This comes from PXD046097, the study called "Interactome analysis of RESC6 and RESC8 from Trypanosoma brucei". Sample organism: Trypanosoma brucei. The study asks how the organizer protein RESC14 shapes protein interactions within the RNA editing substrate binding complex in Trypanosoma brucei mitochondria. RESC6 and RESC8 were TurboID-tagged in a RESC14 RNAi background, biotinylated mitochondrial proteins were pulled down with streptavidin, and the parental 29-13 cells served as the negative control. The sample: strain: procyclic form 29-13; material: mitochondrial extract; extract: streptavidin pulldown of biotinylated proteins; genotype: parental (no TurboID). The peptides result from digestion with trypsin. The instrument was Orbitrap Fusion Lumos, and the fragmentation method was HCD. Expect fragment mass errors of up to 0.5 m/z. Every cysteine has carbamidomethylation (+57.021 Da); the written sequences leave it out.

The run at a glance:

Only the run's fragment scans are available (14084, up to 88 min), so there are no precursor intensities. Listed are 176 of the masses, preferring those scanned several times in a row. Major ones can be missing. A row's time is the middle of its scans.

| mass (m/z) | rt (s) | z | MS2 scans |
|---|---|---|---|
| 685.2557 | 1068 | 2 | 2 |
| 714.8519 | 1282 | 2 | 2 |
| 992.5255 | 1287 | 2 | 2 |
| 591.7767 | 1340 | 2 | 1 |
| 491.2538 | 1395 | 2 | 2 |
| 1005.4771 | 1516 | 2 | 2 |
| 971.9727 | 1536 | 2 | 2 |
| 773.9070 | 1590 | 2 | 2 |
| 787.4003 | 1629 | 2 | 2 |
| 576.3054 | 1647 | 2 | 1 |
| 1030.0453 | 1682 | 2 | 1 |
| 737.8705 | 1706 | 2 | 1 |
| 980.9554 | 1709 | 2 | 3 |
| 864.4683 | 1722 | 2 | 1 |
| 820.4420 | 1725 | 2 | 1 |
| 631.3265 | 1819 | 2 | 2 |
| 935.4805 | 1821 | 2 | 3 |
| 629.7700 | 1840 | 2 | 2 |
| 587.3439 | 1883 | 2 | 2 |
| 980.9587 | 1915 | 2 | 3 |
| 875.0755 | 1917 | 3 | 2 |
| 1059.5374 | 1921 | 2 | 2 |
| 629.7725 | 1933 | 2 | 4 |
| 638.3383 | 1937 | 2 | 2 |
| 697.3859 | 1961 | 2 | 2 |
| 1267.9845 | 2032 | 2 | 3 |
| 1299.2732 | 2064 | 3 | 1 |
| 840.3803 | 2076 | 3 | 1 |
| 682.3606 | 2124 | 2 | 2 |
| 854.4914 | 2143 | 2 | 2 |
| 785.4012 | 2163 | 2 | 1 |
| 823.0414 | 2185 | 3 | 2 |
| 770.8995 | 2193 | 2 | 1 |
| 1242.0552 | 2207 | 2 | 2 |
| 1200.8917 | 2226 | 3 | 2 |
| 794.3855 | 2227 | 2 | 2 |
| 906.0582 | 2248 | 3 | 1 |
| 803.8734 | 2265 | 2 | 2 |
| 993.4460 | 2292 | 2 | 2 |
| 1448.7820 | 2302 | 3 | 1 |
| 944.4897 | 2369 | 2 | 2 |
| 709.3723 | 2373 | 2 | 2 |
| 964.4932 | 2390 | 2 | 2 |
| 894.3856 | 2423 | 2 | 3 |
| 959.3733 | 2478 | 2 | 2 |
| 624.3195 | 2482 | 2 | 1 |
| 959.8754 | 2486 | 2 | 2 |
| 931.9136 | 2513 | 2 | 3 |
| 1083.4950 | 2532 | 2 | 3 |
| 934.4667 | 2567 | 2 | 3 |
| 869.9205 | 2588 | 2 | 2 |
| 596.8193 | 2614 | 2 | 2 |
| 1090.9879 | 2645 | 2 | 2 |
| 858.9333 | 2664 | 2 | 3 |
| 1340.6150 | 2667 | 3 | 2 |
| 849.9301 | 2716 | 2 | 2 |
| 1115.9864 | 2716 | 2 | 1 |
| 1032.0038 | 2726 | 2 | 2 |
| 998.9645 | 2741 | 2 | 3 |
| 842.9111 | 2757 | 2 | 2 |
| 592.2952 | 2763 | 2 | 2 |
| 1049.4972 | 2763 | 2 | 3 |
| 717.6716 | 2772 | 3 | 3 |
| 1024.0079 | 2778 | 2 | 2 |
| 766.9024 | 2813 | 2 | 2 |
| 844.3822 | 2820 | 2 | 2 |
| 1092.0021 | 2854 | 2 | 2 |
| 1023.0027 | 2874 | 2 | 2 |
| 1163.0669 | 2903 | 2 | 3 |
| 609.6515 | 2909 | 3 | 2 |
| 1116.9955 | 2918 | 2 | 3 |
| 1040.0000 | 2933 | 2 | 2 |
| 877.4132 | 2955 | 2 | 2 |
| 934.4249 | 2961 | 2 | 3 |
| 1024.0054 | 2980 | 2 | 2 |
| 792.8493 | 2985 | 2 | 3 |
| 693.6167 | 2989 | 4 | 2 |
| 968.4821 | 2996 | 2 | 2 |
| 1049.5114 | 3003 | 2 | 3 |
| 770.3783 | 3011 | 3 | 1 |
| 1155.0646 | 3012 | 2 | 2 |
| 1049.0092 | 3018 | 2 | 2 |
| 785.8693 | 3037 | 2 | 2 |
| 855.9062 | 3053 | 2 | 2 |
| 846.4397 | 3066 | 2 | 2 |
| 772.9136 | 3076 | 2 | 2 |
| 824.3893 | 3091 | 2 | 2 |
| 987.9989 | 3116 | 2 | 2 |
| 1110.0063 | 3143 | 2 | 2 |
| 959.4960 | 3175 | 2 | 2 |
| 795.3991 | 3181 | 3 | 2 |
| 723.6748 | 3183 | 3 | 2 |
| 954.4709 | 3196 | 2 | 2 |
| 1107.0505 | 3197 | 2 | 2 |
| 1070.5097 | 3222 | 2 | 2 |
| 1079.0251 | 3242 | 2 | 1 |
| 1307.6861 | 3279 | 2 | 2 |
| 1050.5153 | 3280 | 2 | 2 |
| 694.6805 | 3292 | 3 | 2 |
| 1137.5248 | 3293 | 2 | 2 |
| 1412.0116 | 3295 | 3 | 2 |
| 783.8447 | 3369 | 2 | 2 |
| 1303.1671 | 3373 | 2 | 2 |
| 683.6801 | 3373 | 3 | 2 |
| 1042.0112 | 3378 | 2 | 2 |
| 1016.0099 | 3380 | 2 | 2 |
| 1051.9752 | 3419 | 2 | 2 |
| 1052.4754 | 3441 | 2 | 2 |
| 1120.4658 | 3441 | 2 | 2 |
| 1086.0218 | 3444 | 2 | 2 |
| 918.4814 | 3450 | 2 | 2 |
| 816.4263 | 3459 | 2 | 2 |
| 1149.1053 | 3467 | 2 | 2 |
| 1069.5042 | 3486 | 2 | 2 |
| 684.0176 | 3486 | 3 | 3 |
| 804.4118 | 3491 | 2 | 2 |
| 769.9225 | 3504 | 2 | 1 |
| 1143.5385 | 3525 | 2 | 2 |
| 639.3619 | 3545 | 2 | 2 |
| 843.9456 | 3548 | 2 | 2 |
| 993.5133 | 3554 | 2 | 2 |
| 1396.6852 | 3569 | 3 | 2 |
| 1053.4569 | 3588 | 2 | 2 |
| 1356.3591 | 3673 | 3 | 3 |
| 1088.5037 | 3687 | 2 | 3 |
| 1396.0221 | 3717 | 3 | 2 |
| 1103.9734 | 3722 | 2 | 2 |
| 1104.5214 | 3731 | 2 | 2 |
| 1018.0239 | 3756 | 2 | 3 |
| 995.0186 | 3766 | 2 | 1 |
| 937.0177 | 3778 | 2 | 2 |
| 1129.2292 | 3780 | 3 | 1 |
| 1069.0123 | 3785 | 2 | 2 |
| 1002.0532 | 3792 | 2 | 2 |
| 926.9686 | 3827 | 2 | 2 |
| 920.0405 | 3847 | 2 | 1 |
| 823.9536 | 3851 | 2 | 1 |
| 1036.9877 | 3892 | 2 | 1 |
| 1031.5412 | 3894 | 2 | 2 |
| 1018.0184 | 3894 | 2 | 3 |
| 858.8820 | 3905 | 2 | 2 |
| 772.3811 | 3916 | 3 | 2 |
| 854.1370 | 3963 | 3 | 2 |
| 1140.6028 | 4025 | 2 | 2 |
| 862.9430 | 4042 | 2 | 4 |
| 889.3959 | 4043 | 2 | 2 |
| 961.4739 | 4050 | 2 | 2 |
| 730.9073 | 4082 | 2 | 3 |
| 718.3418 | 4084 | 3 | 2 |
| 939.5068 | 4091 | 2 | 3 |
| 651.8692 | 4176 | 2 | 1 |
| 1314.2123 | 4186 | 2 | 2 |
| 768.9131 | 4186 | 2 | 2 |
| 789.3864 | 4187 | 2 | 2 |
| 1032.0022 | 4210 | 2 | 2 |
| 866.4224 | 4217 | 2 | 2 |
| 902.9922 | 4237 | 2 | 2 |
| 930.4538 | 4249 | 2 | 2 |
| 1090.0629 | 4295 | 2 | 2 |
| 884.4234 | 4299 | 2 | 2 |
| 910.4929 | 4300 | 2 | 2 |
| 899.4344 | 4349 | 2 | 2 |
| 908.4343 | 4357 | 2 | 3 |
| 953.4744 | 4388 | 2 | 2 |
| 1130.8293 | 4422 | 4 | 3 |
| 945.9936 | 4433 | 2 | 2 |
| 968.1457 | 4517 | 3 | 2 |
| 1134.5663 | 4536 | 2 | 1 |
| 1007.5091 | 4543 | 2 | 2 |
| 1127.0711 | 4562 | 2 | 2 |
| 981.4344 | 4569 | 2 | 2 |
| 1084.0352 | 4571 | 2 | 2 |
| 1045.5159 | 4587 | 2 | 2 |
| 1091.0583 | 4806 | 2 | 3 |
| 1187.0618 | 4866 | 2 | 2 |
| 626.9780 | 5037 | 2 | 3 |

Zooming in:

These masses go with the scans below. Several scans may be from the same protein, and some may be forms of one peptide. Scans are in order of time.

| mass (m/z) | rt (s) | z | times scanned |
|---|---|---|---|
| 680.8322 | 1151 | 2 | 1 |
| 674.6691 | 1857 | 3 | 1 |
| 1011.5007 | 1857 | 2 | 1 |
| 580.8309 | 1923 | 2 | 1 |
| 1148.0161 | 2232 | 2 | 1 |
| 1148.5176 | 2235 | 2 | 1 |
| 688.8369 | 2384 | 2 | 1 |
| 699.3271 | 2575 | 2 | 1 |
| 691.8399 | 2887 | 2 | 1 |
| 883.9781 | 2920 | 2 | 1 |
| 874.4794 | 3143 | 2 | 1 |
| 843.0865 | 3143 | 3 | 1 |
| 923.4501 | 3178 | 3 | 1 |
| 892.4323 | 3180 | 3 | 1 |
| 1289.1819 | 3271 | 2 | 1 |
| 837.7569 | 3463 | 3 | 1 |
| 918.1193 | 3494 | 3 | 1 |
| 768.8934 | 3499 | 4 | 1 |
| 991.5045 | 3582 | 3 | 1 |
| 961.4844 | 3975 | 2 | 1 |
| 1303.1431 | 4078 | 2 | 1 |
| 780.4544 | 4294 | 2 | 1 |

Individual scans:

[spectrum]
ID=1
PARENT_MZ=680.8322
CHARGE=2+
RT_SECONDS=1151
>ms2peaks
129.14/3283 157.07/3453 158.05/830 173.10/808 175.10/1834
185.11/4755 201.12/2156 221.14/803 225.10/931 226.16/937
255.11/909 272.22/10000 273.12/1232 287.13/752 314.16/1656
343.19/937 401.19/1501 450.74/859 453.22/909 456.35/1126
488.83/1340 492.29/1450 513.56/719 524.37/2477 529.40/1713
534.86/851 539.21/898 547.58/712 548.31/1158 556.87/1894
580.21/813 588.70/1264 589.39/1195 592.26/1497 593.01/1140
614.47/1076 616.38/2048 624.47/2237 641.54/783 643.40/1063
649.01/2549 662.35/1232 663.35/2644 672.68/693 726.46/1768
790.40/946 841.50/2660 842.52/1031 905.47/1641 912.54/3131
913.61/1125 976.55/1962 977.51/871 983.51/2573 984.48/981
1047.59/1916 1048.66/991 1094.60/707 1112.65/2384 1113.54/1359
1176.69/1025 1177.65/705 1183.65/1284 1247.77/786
Peptide: IAEAADM[Oxidation]NKEPR, 99%
Annotated peaks: {"157.07": "a2 or y1-H2O", "175.10": "y1", "185.11": "b2", "255.11": "y2-NH3", "272.22": "y2", "314.16": "b3", "401.19": "y3", "453.22": "y7^2+", "456.35": "b5", "488.83": "y8^2+", "524.37": "y9^2+", "529.40": "y4", "624.47": "y11^2+", "643.40": "y5", "672.68": "parent-NH3^2+", "790.40": "y6", "905.47": "y7", "976.55": "y8", "977.51": "y8 M+1", "1047.59": "y9", "1048.66": "y9 M+1", "1176.69": "y10", "1177.65": "y10 M+1", "1247.77": "y11"}

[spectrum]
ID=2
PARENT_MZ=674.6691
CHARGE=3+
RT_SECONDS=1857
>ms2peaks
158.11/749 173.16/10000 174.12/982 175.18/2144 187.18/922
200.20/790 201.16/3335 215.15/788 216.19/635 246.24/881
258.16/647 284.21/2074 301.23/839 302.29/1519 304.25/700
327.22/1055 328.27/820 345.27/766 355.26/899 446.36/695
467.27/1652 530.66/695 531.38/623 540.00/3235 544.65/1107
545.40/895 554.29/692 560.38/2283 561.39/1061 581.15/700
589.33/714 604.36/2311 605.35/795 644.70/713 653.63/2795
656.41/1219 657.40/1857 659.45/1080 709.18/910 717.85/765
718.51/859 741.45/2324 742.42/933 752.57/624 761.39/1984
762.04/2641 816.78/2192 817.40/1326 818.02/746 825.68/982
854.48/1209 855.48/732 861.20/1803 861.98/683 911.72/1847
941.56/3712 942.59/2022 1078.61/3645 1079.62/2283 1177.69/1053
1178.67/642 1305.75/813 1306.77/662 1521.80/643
Peptide: SLTAQSEGAVHSLHHYER, 99%
Annotated peaks: {"158.11": "y1-NH3", "173.16": "a2", "175.18": "y1", "187.18": "b4^2+", "201.16": "b2", "284.21": "b3-H2O", "302.29": "b3", "304.25": "y2", "345.27": "a4", "355.26": "b4-H2O", "467.27": "y3", "540.00": "y8^2+", "560.38": "a6", "589.33": "y9^2+", "604.36": "y4", "605.35": "y4 M+1", "653.63": "y11^2+", "717.85": "y12^2+", "741.45": "y5", "742.42": "y5 M+1", "752.57": "y13-H2O^2+", "761.39": "y13^2+", "825.68": "y14^2+", "854.48": "y6", "855.48": "y6 M+1", "861.20": "y15^2+", "911.72": "y16^2+", "941.56": "y7", "942.59": "y7 M+1", "1078.61": "y8", "1079.62": "y8 M+1", "1177.69": "y9", "1178.67": "y9 M+1", "1305.75": "y11", "1306.77": "y11 M+1", "1521.80": "y13"}

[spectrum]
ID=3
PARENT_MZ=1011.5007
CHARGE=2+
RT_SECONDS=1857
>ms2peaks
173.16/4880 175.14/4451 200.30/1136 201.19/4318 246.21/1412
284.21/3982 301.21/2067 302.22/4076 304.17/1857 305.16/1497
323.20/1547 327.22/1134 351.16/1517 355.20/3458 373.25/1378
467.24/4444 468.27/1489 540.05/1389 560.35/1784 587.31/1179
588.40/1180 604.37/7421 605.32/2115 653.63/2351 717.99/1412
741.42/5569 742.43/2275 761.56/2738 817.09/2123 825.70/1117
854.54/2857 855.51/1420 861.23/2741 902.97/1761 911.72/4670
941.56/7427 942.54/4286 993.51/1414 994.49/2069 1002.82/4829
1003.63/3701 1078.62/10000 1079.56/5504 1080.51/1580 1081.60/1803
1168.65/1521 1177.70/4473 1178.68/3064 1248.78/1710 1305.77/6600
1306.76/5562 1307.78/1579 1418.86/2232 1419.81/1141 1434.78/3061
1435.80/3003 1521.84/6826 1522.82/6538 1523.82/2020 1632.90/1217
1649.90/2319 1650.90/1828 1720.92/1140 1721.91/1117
Same neutral mass as scan 2, at another charge and at about the same time. Recurring here: that scan's y11, y11^2+, y12^2+, y13, y13^2+, y14^2+, y15^2+ and y16^2+.
Peptide: SLTAQSEGAVHSLHHYER, 99%
Annotated peaks: {"173.16": "a2", "175.14": "y1", "201.19": "b2", "284.21": "b3-H2O", "302.22": "b3", "304.17": "y2", "355.20": "b4-H2O", "373.25": "b4", "467.24": "y3", "468.27": "y3 M+1", "560.35": "a6", "587.31": "y4-NH3", "588.40": "b6", "604.37": "y4", "605.32": "y4 M+1", "653.63": "y11^2+", "717.99": "y12^2+", "741.42": "y5", "742.43": "y5 M+1", "761.56": "y13^2+", "825.70": "y14^2+", "854.54": "y6", "855.51": "y6 M+1", "861.23": "y15^2+", "911.72": "y16^2+", "941.56": "y7", "942.54": "y7 M+1", "1002.82": "parent-H2O^2+", "1078.62": "y8", "1079.56": "y8 M+1", "1081.60": "b11", "1168.65": "b12", "1177.70": "y9", "1178.68": "y9 M+1", "1248.78": "y10", "1305.77": "y11", "1306.76": "y11 M+1", "1418.86": "b14", "1419.81": "b14 M+1", "1434.78": "y12", "1435.80": "y12 M+1", "1521.84": "y13", "1522.82": "y13 M+1", "1632.90": "y14-NH3", "1649.90": "y14", "1650.90": "y14 M+1", "1720.92": "y15", "1721.91": "y15 M+1"}

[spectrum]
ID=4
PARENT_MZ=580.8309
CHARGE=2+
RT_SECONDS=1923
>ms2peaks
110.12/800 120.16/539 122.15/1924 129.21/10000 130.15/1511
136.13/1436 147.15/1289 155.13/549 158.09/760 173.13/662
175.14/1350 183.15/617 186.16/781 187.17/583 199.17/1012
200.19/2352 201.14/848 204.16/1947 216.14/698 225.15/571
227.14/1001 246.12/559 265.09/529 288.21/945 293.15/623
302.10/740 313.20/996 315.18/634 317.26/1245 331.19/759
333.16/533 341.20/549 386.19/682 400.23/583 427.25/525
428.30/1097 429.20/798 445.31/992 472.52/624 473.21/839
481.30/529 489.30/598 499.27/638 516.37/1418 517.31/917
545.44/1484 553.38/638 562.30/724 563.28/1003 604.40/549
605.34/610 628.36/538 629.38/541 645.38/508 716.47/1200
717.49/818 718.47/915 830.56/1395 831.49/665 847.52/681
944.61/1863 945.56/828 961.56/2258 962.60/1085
Peptide: AKMNSLAQLGK, 99%
Annotated peaks: {"129.21": "y1-H2O", "147.15": "y1", "183.15": "b2-NH3", "186.16": "y2-H2O", "200.19": "b2", "204.16": "y2", "313.20": "b3-H2O", "317.26": "y3", "331.19": "b3", "428.30": "y4-NH3 or b4-NH3", "445.31": "b4 or y4", "481.30": "y9^2+", "516.37": "y5", "545.44": "y10^2+", "628.36": "b6-NH3", "629.38": "y6", "645.38": "b6", "716.47": "y7", "830.56": "y8", "831.49": "y8 M+1", "944.61": "y9-NH3", "945.56": "y9-NH3 M+1", "961.56": "y9", "962.60": "y9 M+1"}

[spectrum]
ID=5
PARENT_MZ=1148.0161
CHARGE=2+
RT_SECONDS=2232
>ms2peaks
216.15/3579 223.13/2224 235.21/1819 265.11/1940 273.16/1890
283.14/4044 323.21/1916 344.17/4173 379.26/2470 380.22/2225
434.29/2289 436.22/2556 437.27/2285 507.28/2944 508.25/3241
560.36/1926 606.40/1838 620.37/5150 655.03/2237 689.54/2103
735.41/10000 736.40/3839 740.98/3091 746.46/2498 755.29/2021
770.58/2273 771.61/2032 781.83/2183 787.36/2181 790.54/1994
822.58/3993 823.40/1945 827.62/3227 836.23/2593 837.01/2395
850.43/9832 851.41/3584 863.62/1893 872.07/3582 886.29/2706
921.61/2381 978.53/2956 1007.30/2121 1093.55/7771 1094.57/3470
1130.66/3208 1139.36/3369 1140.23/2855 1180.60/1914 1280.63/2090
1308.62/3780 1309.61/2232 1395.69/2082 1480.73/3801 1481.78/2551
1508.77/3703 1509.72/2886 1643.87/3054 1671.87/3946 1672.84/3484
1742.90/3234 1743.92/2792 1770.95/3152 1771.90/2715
Peptide: YNRADDDKDSQSLYVAGNTY, 99%
Annotated peaks: {"265.11": "y2-H2O", "283.14": "y2", "379.26": "y3-H2O", "434.29": "b3", "436.22": "y4-H2O", "507.28": "y5-H2O", "508.25": "y5-NH3", "606.40": "y6-H2O", "620.37": "b5", "655.03": "b11^2+", "735.41": "b6", "736.40": "b6 M+1", "787.36": "y7", "850.43": "b7", "851.41": "b7 M+1", "921.61": "b16^2+", "978.53": "b8", "1007.30": "b18^2+", "1093.55": "b9", "1094.57": "b9 M+1", "1139.36": "parent-H2O^2+", "1180.60": "b10", "1280.63": "a11", "1308.62": "b11", "1309.61": "b11 M+1", "1395.69": "b12", "1508.77": "b13", "1509.72": "b13 M+1", "1671.87": "b14", "1672.84": "b14 M+1", "1770.95": "b15", "1771.90": "b15 M+1"}

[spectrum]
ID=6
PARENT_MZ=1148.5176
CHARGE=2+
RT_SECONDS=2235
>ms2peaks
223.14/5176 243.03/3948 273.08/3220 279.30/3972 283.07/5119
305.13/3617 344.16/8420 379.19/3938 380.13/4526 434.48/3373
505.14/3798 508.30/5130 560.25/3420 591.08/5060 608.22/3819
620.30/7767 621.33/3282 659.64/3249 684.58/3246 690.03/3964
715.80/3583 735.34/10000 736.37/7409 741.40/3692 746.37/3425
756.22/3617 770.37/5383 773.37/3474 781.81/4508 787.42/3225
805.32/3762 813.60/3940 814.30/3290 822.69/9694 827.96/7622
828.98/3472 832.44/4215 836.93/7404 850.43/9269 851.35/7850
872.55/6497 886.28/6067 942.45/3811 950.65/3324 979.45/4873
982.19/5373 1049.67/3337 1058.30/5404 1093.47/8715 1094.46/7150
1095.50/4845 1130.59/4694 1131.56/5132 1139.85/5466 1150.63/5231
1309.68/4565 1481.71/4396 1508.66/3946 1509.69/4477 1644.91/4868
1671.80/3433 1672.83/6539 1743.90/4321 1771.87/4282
Peptide: YN[Deamidated]RADDDKDSQSLYVAGNTY, 75%; YNRADDDKDSQ[Deamidated]SLYVAGNTY, 10%; something unlisted, 15%
The site of the modification is ambiguous.
Annotated peaks under the best match: {"283.07": "y2", "787.42": "y7", "979.45": "b8", "1139.85": "parent-H2O^2+", "1309.68": "b11", "1509.69": "b13", "1672.83": "b14", "1771.87": "b15"}

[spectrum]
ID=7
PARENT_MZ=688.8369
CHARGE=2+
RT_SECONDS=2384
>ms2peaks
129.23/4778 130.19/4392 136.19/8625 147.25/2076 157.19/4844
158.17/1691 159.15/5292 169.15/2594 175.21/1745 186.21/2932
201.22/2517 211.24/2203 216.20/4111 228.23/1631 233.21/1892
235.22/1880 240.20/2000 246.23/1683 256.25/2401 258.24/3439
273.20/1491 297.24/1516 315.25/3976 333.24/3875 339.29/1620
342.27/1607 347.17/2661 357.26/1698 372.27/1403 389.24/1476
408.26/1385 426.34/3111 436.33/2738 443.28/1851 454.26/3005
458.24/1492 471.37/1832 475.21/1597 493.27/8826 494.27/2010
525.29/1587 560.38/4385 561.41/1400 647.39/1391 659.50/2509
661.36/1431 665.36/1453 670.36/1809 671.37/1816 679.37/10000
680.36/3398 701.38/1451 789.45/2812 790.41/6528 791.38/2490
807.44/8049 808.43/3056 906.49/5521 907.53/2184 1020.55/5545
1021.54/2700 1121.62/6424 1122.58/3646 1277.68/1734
Peptide: VGVTNVQWCGEK, 99%
Annotated peaks: {"129.23": "a2", "147.25": "y1", "157.19": "b2", "159.15": "immonium W", "228.23": "a3", "256.25": "b3", "258.24": "y2-H2O", "315.25": "y3-H2O", "333.24": "y3", "339.29": "b4-H2O", "357.26": "b4", "443.28": "a5", "471.37": "b5", "475.21": "y4-H2O", "493.27": "y4", "494.27": "y4 M+1", "661.36": "y5-H2O", "679.37": "y5", "789.45": "y6-H2O", "807.44": "y6", "808.43": "y6 M+1", "906.49": "y7", "907.53": "y7 M+1", "1020.55": "y8", "1021.54": "y8 M+1", "1121.62": "y9", "1122.58": "y9 M+1", "1277.68": "y11"}

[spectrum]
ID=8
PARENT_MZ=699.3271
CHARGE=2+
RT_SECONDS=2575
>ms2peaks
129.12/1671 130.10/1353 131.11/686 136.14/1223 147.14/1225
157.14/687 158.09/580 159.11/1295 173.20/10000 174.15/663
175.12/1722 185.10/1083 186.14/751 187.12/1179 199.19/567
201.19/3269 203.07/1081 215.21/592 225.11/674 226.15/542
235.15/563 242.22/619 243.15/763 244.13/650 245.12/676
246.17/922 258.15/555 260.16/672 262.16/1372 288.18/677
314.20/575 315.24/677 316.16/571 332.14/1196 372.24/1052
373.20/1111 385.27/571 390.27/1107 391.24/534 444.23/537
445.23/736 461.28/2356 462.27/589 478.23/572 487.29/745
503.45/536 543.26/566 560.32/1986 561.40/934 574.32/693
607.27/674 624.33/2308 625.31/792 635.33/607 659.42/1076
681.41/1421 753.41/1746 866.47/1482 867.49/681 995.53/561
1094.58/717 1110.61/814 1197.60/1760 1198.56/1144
Peptide: SLSDELEYAQDK, 99%
Annotated peaks: {"129.12": "y1-H2O", "136.14": "immonium Y", "147.14": "y1", "173.20": "a2", "201.19": "b2", "245.12": "y2-NH3", "260.16": "a3", "262.16": "y2", "288.18": "b3", "372.24": "y3-H2O", "373.20": "y3-NH3", "385.27": "b4-H2O", "390.27": "y3", "444.23": "y4-NH3", "461.28": "y4", "462.27": "y4 M+1", "607.27": "y5-NH3", "624.33": "y5", "625.31": "y5 M+1", "753.41": "y6", "866.47": "y7", "867.49": "y7 M+1", "995.53": "y8", "1110.61": "y9", "1197.60": "y10", "1198.56": "y10 M+1"}

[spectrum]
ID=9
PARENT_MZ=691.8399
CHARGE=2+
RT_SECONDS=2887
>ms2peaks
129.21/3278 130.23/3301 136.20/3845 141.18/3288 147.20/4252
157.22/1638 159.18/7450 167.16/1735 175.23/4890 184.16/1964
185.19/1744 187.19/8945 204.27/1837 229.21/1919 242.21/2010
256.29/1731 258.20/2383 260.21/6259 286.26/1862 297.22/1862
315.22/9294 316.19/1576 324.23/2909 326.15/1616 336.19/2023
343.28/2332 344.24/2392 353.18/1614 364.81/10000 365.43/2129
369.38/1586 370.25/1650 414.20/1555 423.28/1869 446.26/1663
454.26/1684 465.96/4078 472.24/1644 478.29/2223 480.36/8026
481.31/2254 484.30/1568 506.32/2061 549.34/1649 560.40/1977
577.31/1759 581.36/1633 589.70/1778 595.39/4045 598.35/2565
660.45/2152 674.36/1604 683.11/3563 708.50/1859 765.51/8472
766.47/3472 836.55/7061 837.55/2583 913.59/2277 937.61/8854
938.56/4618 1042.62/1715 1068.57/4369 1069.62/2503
Peptide: GEQMTAGLDGYIK, 99%
Annotated peaks: {"129.21": "y1-H2O", "136.20": "immonium Y", "147.20": "y1", "159.18": "a2", "187.19": "b2", "242.21": "y2-H2O", "260.21": "y2", "297.22": "b3-H2O", "315.22": "b3", "423.28": "y3", "446.26": "b4", "480.36": "y4", "481.31": "y4 M+1", "595.39": "y5", "683.11": "parent-H2O^2+", "708.50": "y6", "765.51": "y7", "766.47": "y7 M+1", "836.55": "y8", "837.55": "y8 M+1", "937.61": "y9", "938.56": "y9 M+1", "1068.57": "y10", "1069.62": "y10 M+1"}

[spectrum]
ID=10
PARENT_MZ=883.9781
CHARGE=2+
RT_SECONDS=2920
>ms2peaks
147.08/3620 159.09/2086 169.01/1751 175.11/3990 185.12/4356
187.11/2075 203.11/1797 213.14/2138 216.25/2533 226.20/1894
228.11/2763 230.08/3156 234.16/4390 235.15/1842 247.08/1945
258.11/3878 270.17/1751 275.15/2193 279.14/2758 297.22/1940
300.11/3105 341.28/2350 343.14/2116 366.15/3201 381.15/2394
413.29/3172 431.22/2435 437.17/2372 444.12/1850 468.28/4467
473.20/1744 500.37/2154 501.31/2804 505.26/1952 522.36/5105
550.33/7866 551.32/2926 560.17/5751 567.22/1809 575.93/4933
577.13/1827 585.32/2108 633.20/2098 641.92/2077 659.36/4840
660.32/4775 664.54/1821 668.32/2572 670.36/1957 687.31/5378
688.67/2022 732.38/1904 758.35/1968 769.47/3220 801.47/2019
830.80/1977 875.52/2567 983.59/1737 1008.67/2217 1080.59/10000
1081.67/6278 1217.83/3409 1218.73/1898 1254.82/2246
Peptide: ADLLHHPTITSISFSK, 99%
Annotated peaks: {"147.08": "y1", "159.09": "a2", "169.01": "b2-H2O", "187.11": "b2", "216.25": "y2-H2O", "234.16": "y2", "300.11": "b3", "381.15": "y3", "413.29": "b4", "468.28": "y4", "522.36": "a5", "550.33": "b5", "551.32": "b5 M+1", "659.36": "a6", "668.32": "y6", "687.31": "b6", "769.47": "y7", "983.59": "y9", "1080.59": "y10", "1081.67": "y10 M+1", "1217.83": "y11", "1218.73": "y11 M+1"}

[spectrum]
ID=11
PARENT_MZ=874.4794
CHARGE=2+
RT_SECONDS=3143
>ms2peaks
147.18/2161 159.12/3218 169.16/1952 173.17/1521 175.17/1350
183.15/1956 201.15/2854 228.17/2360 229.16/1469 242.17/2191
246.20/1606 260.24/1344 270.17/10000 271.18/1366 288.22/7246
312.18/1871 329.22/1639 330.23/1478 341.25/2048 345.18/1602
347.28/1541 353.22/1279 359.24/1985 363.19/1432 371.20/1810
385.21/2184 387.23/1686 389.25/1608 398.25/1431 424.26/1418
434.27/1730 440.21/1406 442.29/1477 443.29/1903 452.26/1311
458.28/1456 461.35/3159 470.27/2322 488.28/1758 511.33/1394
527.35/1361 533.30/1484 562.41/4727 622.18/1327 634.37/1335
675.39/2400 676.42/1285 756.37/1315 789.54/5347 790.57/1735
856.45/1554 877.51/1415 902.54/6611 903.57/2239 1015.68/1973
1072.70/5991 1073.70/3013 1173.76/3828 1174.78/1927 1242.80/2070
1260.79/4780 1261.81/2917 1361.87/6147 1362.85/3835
Peptide: GTEVTSTGIINLTNTVK, 99%
Annotated peaks: {"147.18": "y1", "159.12": "b2", "228.17": "y2-H2O", "246.20": "y2", "260.24": "a3", "270.17": "b3-H2O", "288.22": "b3", "347.28": "y3", "359.24": "a4", "387.23": "b4", "443.29": "y4-H2O", "461.35": "y4", "470.27": "b5-H2O", "488.28": "b5", "562.41": "y5", "675.39": "y6", "676.42": "b7", "789.54": "y7", "790.57": "y7 M+1", "902.54": "y8", "903.57": "y8 M+1", "1015.68": "y9", "1072.70": "y10", "1173.76": "y11", "1174.78": "y11 M+1", "1242.80": "y12-H2O", "1260.79": "y12", "1261.81": "y12 M+1", "1361.87": "y13", "1362.85": "y13 M+1"}

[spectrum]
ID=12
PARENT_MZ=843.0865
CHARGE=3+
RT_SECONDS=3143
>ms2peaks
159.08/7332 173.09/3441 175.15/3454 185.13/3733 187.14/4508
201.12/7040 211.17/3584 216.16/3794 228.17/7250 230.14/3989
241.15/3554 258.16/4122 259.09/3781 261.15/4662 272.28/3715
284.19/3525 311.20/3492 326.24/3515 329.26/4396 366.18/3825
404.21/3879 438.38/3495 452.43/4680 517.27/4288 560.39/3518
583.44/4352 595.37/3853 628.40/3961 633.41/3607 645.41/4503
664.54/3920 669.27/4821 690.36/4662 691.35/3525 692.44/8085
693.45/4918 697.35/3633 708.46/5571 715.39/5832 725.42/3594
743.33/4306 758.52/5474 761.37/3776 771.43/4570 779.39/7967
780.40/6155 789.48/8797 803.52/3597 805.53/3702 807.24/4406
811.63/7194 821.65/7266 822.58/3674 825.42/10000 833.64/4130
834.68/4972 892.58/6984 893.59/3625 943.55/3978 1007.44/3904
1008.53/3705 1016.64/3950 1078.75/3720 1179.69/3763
Peptide: EIHQSLLAGEAEELDISGM[Oxidation]NINK, 99%
Annotated peaks: {"261.15": "y2", "595.37": "b5", "692.44": "y6", "708.46": "b6", "725.42": "y13^2+", "779.39": "y7", "892.58": "y8 or b8", "1007.44": "y9"}

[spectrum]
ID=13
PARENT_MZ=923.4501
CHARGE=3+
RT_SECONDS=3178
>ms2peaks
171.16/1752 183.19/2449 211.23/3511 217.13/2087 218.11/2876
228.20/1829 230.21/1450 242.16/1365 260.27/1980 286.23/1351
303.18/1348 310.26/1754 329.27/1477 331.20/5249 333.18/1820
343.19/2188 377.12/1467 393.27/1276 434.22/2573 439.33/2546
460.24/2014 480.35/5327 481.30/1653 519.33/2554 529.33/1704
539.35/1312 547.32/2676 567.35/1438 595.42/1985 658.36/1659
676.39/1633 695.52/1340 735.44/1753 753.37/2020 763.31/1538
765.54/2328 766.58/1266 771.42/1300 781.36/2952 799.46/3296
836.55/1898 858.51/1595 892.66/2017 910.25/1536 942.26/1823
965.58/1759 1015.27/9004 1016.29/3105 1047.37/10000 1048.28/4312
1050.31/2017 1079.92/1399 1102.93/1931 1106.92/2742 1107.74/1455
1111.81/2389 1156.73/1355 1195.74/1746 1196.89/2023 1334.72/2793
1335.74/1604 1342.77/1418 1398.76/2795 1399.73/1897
Compared with scan 9, the neutral mass is about 1385.66 Da heavier. Recurring here: scan 9's y2, y4, y5, y7 and y8.
Peptide: TDCGLEPLVEGAKGEQM[Oxidation]TAGLDGYIK, 99%
Annotated peaks: {"217.13": "b2", "260.27": "y2", "377.12": "b3", "434.22": "b4", "480.35": "y4", "481.30": "y4 M+1", "519.33": "a5", "529.33": "b5-H2O", "547.32": "b5", "595.42": "y5", "658.36": "b6-H2O", "676.39": "b6", "765.54": "y7", "766.58": "y7 M+1", "799.46": "y15^2+", "836.55": "y8", "858.51": "a8", "892.66": "y17^2+", "942.26": "y18^2+", "1047.37": "y20^2+", "1111.81": "y21^2+", "1196.89": "y23^2+", "1398.76": "y13", "1399.73": "y13 M+1"}

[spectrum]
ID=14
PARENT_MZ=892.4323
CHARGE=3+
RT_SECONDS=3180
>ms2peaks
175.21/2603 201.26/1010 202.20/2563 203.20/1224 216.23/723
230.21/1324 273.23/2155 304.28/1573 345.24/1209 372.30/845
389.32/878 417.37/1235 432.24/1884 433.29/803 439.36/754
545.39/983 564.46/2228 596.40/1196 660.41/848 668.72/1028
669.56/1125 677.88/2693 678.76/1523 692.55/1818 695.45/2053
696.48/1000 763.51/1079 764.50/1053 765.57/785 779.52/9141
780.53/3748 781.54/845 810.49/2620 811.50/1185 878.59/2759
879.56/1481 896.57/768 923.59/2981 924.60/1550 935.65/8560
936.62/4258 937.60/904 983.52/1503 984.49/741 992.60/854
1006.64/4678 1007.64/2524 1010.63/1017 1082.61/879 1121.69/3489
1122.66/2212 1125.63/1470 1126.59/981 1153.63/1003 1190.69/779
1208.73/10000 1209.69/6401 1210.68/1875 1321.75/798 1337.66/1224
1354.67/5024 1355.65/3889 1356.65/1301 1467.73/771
Peptide: NSAVSHVDLSDNDISDAGVSQFIER, 99%
Annotated peaks: {"175.21": "y1", "202.20": "b2", "230.21": "b5^2+", "273.23": "b3", "304.28": "y2", "372.30": "b4", "417.37": "y3", "564.46": "y4", "596.40": "b6", "677.88": "b13^2+", "692.55": "y5", "695.45": "b7", "696.48": "b7 M+1", "779.52": "y6", "780.53": "y6 M+1", "810.49": "b8", "811.50": "b8 M+1", "878.59": "y7", "879.56": "y7 M+1", "923.59": "b9", "924.60": "b9 M+1", "935.65": "y8", "936.62": "y8 M+1", "983.52": "b20-H2O^2+", "992.60": "b20^2+ or b10-H2O", "1006.64": "y9", "1007.64": "y9 M+1", "1010.63": "b10", "1121.69": "y10", "1122.66": "y10 M+1", "1125.63": "b11", "1126.59": "b11 M+1", "1190.69": "y11-H2O", "1208.73": "y11", "1209.69": "y11 M+1", "1321.75": "y12", "1337.66": "b13-NH3", "1354.67": "b13", "1355.65": "b13 M+1", "1467.73": "b14"}

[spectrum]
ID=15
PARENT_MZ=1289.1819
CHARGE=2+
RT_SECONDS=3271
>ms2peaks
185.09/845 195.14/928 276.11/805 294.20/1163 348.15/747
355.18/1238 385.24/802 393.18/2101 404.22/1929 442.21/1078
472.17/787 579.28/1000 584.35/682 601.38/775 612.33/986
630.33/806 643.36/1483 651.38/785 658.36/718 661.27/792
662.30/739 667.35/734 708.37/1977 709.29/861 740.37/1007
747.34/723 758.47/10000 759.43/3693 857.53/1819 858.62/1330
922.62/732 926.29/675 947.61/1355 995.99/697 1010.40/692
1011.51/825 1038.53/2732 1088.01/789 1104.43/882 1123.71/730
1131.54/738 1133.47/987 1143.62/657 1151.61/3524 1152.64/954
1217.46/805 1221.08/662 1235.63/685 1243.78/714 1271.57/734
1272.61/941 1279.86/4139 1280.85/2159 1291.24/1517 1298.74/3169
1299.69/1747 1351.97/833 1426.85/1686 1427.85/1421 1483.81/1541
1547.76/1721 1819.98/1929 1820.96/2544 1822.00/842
Peptide: HGVVWEGCLLKPNMVVPGAESGLK, 99%
Annotated peaks: {"195.14": "b2", "276.11": "b3-H2O", "294.20": "b3", "393.18": "b4", "404.22": "y4", "579.28": "b5", "601.38": "y12^2+", "643.36": "y7-H2O", "661.27": "y7", "708.37": "b6", "709.29": "b6 M+1", "740.37": "y8-H2O", "747.34": "b7-H2O", "758.47": "y8", "759.43": "y8 M+1", "857.53": "y9", "1010.40": "a9", "1038.53": "b9", "1123.71": "a10", "1151.61": "b10", "1152.64": "b10 M+1", "1279.86": "b11", "1280.85": "b11 M+1", "1298.74": "y13", "1299.69": "y13 M+1", "1426.85": "y14", "1427.85": "y14 M+1", "1819.98": "b16", "1820.96": "b16 M+1"}

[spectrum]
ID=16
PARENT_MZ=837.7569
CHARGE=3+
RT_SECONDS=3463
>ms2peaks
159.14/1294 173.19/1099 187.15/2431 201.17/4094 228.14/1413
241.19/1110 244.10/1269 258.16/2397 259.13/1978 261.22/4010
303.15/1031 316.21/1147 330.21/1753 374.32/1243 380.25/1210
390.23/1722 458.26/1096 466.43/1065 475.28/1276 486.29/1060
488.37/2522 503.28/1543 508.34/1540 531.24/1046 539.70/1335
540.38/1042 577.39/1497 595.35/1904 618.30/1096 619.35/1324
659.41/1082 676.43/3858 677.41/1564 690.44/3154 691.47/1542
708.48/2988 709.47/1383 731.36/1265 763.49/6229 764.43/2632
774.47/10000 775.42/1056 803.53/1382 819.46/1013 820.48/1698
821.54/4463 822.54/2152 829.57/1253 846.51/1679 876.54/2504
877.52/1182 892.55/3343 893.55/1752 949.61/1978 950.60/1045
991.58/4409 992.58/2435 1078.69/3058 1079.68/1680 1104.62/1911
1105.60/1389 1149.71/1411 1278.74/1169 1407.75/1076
Compared with scan 12, this peptide measures about 15.99 Da lighter. The peaks in common include scan 12's b5, b6 and y2. Shifted by that mass: that scan's y6 to 676.43, y7 to 763.49, y9 to 991.58.
Peptide: EIHQSLLAGEAEELDISGMNINK, 99%
Annotated peaks: {"261.22": "y2", "374.32": "y3", "380.25": "b3", "475.28": "b9^2+", "488.37": "y4", "508.34": "b4", "577.39": "b5-H2O", "595.35": "b5", "619.35": "y5", "659.41": "y6-NH3", "676.43": "y6", "677.41": "y6 M+1", "690.44": "b6-H2O", "708.48": "b6", "709.47": "b6 M+1", "763.49": "y7", "764.43": "y7 M+1", "803.53": "b7-H2O", "821.54": "b7", "822.54": "b7 M+1", "876.54": "y8", "877.52": "y8 M+1", "892.55": "b8", "893.55": "b8 M+1", "949.61": "b9", "950.60": "b9 M+1", "991.58": "y9", "992.58": "y9 M+1", "1078.69": "b10", "1079.68": "b10 M+1", "1104.62": "y10", "1105.60": "y10 M+1", "1149.71": "b11", "1278.74": "b12", "1407.75": "b13"}

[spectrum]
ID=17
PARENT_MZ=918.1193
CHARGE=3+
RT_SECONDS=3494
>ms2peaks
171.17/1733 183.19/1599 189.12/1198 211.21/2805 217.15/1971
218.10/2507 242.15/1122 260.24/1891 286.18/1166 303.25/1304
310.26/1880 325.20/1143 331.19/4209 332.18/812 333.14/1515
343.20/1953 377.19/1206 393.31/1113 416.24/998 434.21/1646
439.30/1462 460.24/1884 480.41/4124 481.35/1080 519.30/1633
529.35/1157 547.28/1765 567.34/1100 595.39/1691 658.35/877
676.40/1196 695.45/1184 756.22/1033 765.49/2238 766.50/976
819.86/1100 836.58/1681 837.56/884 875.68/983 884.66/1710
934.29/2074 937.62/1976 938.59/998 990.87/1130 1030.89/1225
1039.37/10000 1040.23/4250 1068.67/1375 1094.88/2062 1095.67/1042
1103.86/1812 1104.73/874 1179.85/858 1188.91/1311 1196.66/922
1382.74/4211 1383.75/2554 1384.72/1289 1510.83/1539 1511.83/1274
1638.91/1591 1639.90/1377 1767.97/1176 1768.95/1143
Against scan 13, this peptide measures about 15.99 Da lighter. The peaks in common include that scan's b4, b5, b6, y2, y4, y5, y7 and y8. Shifted by that mass, divided by the ion's charge: scan 13's y13 to 1382.74, y18^2+ to 934.29, y20^2+ to 1039.37, y21^2+ to 1103.86, y23^2+ to 1188.91.
Peptide: TDCGLEPLVEGAKGEQMTAGLDGYIK, 99%
Annotated peaks: {"189.12": "a2", "217.15": "b2", "260.24": "y2", "377.19": "b3", "416.24": "b4-H2O", "434.21": "b4", "480.41": "y4", "481.35": "y4 M+1", "519.30": "a5", "529.35": "b5-H2O", "547.28": "b5", "595.39": "y5", "658.35": "b6-H2O", "676.40": "b6", "756.22": "y14^2+", "765.49": "y7", "766.50": "y7 M+1", "819.86": "y16^2+", "836.58": "y8", "837.56": "y8 M+1", "875.68": "y17-H2O^2+", "884.66": "y17^2+ or y25^3+", "934.29": "y18^2+", "937.62": "y9", "938.59": "y9 M+1", "990.87": "y19^2+", "1039.37": "y20^2+", "1068.67": "y10", "1103.86": "y21^2+", "1179.85": "y23-H2O^2+", "1188.91": "y23^2+", "1196.66": "y11", "1382.74": "y13", "1383.75": "y13 M+1", "1510.83": "y14", "1511.83": "y14 M+1", "1638.91": "y16", "1639.90": "y16 M+1", "1767.97": "y17", "1768.95": "y17 M+1"}

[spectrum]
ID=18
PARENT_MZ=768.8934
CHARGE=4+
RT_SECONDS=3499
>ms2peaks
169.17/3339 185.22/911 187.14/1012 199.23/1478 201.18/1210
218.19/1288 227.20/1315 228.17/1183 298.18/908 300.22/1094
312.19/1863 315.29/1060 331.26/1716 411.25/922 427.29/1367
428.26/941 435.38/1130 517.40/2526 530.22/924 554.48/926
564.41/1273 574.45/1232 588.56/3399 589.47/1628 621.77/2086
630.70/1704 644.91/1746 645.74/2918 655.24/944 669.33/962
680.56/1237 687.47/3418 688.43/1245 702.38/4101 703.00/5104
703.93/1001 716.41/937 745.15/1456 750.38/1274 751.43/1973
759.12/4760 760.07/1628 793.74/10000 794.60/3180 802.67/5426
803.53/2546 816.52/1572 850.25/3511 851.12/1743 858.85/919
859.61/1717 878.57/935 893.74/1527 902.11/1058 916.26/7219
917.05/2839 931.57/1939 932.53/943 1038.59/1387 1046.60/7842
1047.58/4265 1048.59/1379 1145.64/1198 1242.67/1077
Peptide: LLAHEGSGICHIDLSLNPVDDEGLGELAK, 99%
Annotated peaks: {"199.23": "a2", "201.18": "y2-NH3", "218.19": "y2", "227.20": "b2", "298.18": "b3", "331.26": "y3", "435.38": "b4", "517.40": "y5", "564.41": "b5", "588.56": "b11^2+", "644.91": "b12^2+", "687.47": "y7", "688.43": "y7 M+1", "702.38": "b13^2+", "759.12": "b14^2+", "793.74": "b15-H2O^2+", "802.67": "b15^2+", "816.52": "y8", "850.25": "b16-H2O^2+", "878.57": "b9", "916.26": "b17^2+", "931.57": "y9", "932.53": "y9 M+1", "1038.59": "b10", "1046.60": "y10", "1047.58": "y10 M+1", "1145.64": "y11", "1242.67": "y12"}

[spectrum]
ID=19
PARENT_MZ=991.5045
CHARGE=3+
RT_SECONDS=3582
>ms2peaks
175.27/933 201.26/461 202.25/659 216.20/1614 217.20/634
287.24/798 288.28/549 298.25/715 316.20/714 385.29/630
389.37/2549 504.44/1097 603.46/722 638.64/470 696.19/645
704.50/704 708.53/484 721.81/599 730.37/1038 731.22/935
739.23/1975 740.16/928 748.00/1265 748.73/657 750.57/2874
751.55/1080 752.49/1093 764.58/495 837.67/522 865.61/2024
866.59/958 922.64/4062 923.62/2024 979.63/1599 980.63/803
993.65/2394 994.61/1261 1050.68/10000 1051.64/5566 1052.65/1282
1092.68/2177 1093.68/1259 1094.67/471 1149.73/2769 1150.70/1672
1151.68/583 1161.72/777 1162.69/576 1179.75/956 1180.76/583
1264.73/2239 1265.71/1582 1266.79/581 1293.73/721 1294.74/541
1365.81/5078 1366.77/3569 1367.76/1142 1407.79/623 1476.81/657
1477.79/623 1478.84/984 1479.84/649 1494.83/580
Peptide: TNASLQHLNLSNNSITDVGAGDFVDTLR, 99%
Annotated peaks: {"175.27": "y1", "216.20": "b2", "287.24": "b3", "389.37": "y3", "504.44": "y4", "603.46": "y5", "704.50": "b13^2+", "739.23": "b14-H2O^2+", "748.00": "b14^2+", "750.57": "y6", "751.55": "y6 M+1", "752.49": "b7", "837.67": "a8", "865.61": "y7 or b8", "922.64": "y8", "923.62": "y8 M+1", "979.63": "b9", "980.63": "b9 M+1", "993.65": "y9", "994.61": "y9 M+1", "1050.68": "y10", "1051.64": "y10 M+1", "1092.68": "b10", "1093.68": "b10 M+1", "1149.73": "y11", "1150.70": "y11 M+1", "1161.72": "b11-H2O", "1179.75": "b11 or y22^2+", "1264.73": "y12", "1265.71": "y12 M+1", "1293.73": "b12", "1294.74": "b12 M+1", "1365.81": "y13", "1366.77": "y13 M+1", "1407.79": "b13", "1476.81": "b14-H2O", "1478.84": "y14", "1479.84": "y14 M+1", "1494.83": "b14"}

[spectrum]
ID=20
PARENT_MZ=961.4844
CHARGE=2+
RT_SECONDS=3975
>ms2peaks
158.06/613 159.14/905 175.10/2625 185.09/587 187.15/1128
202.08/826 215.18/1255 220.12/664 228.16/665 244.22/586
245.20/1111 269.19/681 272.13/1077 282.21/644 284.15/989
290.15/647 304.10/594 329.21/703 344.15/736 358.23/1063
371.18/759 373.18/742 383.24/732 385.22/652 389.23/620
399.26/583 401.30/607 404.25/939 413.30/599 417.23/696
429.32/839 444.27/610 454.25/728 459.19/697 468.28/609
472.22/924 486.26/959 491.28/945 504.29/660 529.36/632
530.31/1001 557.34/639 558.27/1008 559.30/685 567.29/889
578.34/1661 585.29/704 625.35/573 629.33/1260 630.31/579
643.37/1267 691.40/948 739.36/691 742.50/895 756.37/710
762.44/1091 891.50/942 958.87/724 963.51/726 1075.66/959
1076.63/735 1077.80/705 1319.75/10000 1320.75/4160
Peptide: LTSDSVPFIAEALSSCPK, 99%
Annotated peaks: {"187.15": "a2", "215.18": "b2", "244.22": "y2", "284.15": "b3-H2O", "389.23": "a4", "399.26": "b4-H2O", "404.25": "y3", "417.23": "b4", "486.26": "b5-H2O", "491.28": "y4", "504.29": "b5", "529.36": "y10-H2O^2+", "578.34": "y5", "585.29": "b6-H2O", "691.40": "y6", "762.44": "y7", "891.50": "y8", "1075.66": "y10", "1076.63": "y10 M+1", "1319.75": "y12", "1320.75": "y12 M+1"}

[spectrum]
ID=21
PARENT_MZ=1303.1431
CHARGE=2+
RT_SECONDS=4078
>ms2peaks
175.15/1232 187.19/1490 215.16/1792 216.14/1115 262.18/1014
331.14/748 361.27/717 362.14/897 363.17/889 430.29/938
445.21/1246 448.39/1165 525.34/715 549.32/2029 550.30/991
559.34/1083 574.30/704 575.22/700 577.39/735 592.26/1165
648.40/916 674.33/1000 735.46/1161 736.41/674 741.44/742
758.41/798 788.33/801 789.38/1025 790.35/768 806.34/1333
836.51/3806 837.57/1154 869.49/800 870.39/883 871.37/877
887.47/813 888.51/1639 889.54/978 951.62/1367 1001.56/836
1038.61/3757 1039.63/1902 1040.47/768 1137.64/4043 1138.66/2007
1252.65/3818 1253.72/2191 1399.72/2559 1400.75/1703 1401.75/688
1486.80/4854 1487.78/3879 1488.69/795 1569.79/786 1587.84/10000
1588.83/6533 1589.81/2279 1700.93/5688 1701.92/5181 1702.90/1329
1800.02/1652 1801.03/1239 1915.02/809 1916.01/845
Peptide: TLFNTNDVITSFDVSDTSVTSSVR, 99%
Annotated peaks: {"175.15": "y1", "187.19": "a2", "215.16": "b2", "361.27": "y3", "362.14": "b3", "430.29": "y4-H2O", "448.39": "y4", "549.32": "y5", "550.30": "y5 M+1", "559.34": "b5-H2O", "577.39": "b5", "648.40": "y6", "674.33": "b6-NH3", "735.46": "y7", "736.41": "y7 M+1", "788.33": "b7-H2O", "789.38": "b7-NH3", "806.34": "b7", "836.51": "y8", "837.57": "y8 M+1", "887.47": "b8-H2O", "888.51": "b8-NH3", "889.54": "b8-NH3 M+1", "951.62": "y9", "1001.56": "b9-NH3", "1038.61": "y10", "1039.63": "y10 M+1", "1137.64": "y11", "1138.66": "y11 M+1", "1252.65": "y12", "1253.72": "y12 M+1", "1399.72": "y13", "1400.75": "y13 M+1", "1486.80": "y14", "1487.78": "y14 M+1", "1569.79": "y15-H2O", "1587.84": "y15", "1588.83": "y15 M+1", "1700.93": "y16", "1701.92": "y16 M+1", "1800.02": "y17", "1801.03": "y17 M+1", "1915.02": "y18", "1916.01": "y18 M+1"}

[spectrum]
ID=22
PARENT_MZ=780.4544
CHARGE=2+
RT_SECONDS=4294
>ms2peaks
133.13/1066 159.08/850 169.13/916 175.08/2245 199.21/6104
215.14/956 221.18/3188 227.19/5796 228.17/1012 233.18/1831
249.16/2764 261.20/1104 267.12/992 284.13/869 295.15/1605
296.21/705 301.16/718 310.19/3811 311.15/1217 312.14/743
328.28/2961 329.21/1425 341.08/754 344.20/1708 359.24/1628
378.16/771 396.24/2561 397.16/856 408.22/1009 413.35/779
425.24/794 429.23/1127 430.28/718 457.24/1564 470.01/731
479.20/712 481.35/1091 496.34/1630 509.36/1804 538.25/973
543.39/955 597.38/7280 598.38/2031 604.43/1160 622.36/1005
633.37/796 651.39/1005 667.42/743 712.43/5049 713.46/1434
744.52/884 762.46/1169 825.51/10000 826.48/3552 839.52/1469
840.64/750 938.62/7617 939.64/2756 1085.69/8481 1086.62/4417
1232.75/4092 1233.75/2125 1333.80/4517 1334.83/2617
Peptide: LLTFFILDTHALR, 99%
Annotated peaks: {"175.08": "y1", "199.21": "a2", "227.19": "b2", "310.19": "b3-H2O", "328.28": "b3", "359.24": "y3", "413.35": "y7^2+", "457.24": "b4-H2O", "470.01": "y8^2+", "479.20": "y4-NH3", "496.34": "y4", "543.39": "y9^2+", "597.38": "y5", "598.38": "y5 M+1", "604.43": "b5-H2O", "622.36": "b5", "667.42": "y11^2+", "712.43": "y6", "713.46": "y6 M+1", "825.51": "y7", "826.48": "y7 M+1", "938.62": "y8", "939.64": "y8 M+1", "1085.69": "y9", "1086.62": "y9 M+1", "1232.75": "y10", "1233.75": "y10 M+1", "1333.80": "y11", "1334.83": "y11 M+1"}

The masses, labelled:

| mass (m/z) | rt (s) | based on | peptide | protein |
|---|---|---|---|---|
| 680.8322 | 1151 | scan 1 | IAEAADM[Oxidation]NKEPR | Paraflagellar rod component (Q38A18) |
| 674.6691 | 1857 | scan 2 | SLTAQSEGAVHSLHHYER | a variant or close relative of Inosine-5'-monophosphate dehydrogenase (P50098) |
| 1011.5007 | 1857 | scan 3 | SLTAQSEGAVHSLHHYER | a variant or close relative of Inosine-5'-monophosphate dehydrogenase (P50098) |
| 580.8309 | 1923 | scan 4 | AKMNSLAQLGK | ALD |
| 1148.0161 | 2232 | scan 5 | YNRADDDKDSQSLYVAGNTY | ALD |
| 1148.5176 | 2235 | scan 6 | YN[Deamidated]RADDDKDSQSLYVAGNTY (site uncertain) | ALD |
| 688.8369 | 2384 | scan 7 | VGVTNVQWCGEK | Paraflagellar rod component (Q38A18) |
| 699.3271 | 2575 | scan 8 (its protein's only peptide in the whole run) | SLSDELEYAQDK | ER membrane protein complex subunit 3 (Q38BC5) (rests on one peptide) |
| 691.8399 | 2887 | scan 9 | GEQMTAGLDGYIK | ALD |
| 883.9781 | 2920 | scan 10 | ADLLHHPTITSISFSK | Paraflagellar rod component (Q38A18) |
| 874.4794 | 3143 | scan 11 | GTEVTSTGIINLTNTVK | Paraflagellar rod component (Q38A18) |
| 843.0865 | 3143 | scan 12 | EIHQSLLAGEAEELDISGM[Oxidation]NINK | Paraflagellar rod component (Q38A18) |
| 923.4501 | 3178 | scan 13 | TDCGLEPLVEGAKGEQM[Oxidation]TAGLDGYIK | ALD |
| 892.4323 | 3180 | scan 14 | NSAVSHVDLSDNDISDAGVSQFIER | Paraflagellar rod component (Q38A18) |
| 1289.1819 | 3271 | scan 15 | HGVVWEGCLLKPNMVVPGAESGLK | ALD |
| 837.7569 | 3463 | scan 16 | EIHQSLLAGEAEELDISGMNINK | Paraflagellar rod component (Q38A18) |
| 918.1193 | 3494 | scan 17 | TDCGLEPLVEGAKGEQMTAGLDGYIK | ALD |
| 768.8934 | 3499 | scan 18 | LLAHEGSGICHIDLSLNPVDDEGLGELAK | Paraflagellar rod component (Q38A18) |
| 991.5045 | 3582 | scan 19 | TNASLQHLNLSNNSITDVGAGDFVDTLR | Paraflagellar rod component (Q38A18) |
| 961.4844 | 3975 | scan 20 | LTSDSVPFIAEALSSCPK | Paraflagellar rod component (Q38A18) |
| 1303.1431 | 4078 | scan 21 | TLFNTNDVITSFDVSDTSVTSSVR | Paraflagellar rod component (Q38A18) |
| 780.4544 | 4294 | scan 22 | LLTFFILDTHALR | Paraflagellar rod component (Q38A18) |

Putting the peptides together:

- Scans 1, 7, 10, 11, 12, 14, 16, 18, 19, 20, 21 and 22: 11 peptides of Paraflagellar rod component (Tb10.6k15.0810, Q38A18). These scans cover residues 17-28, 134-156, 161-173, 196-236, 251-274, 545-572, 595-606, 675-703, 719-735 and 823-840 of its 1082 residues.
- Scans 4, 5, 6, 9, 13, 15 and 17: 5 peptides of Fructose-bisphosphate aldolase, glycosomal (ALD, P07752). These scans cover residues 118-143, 230-253 and 342-372 of its 372 residues.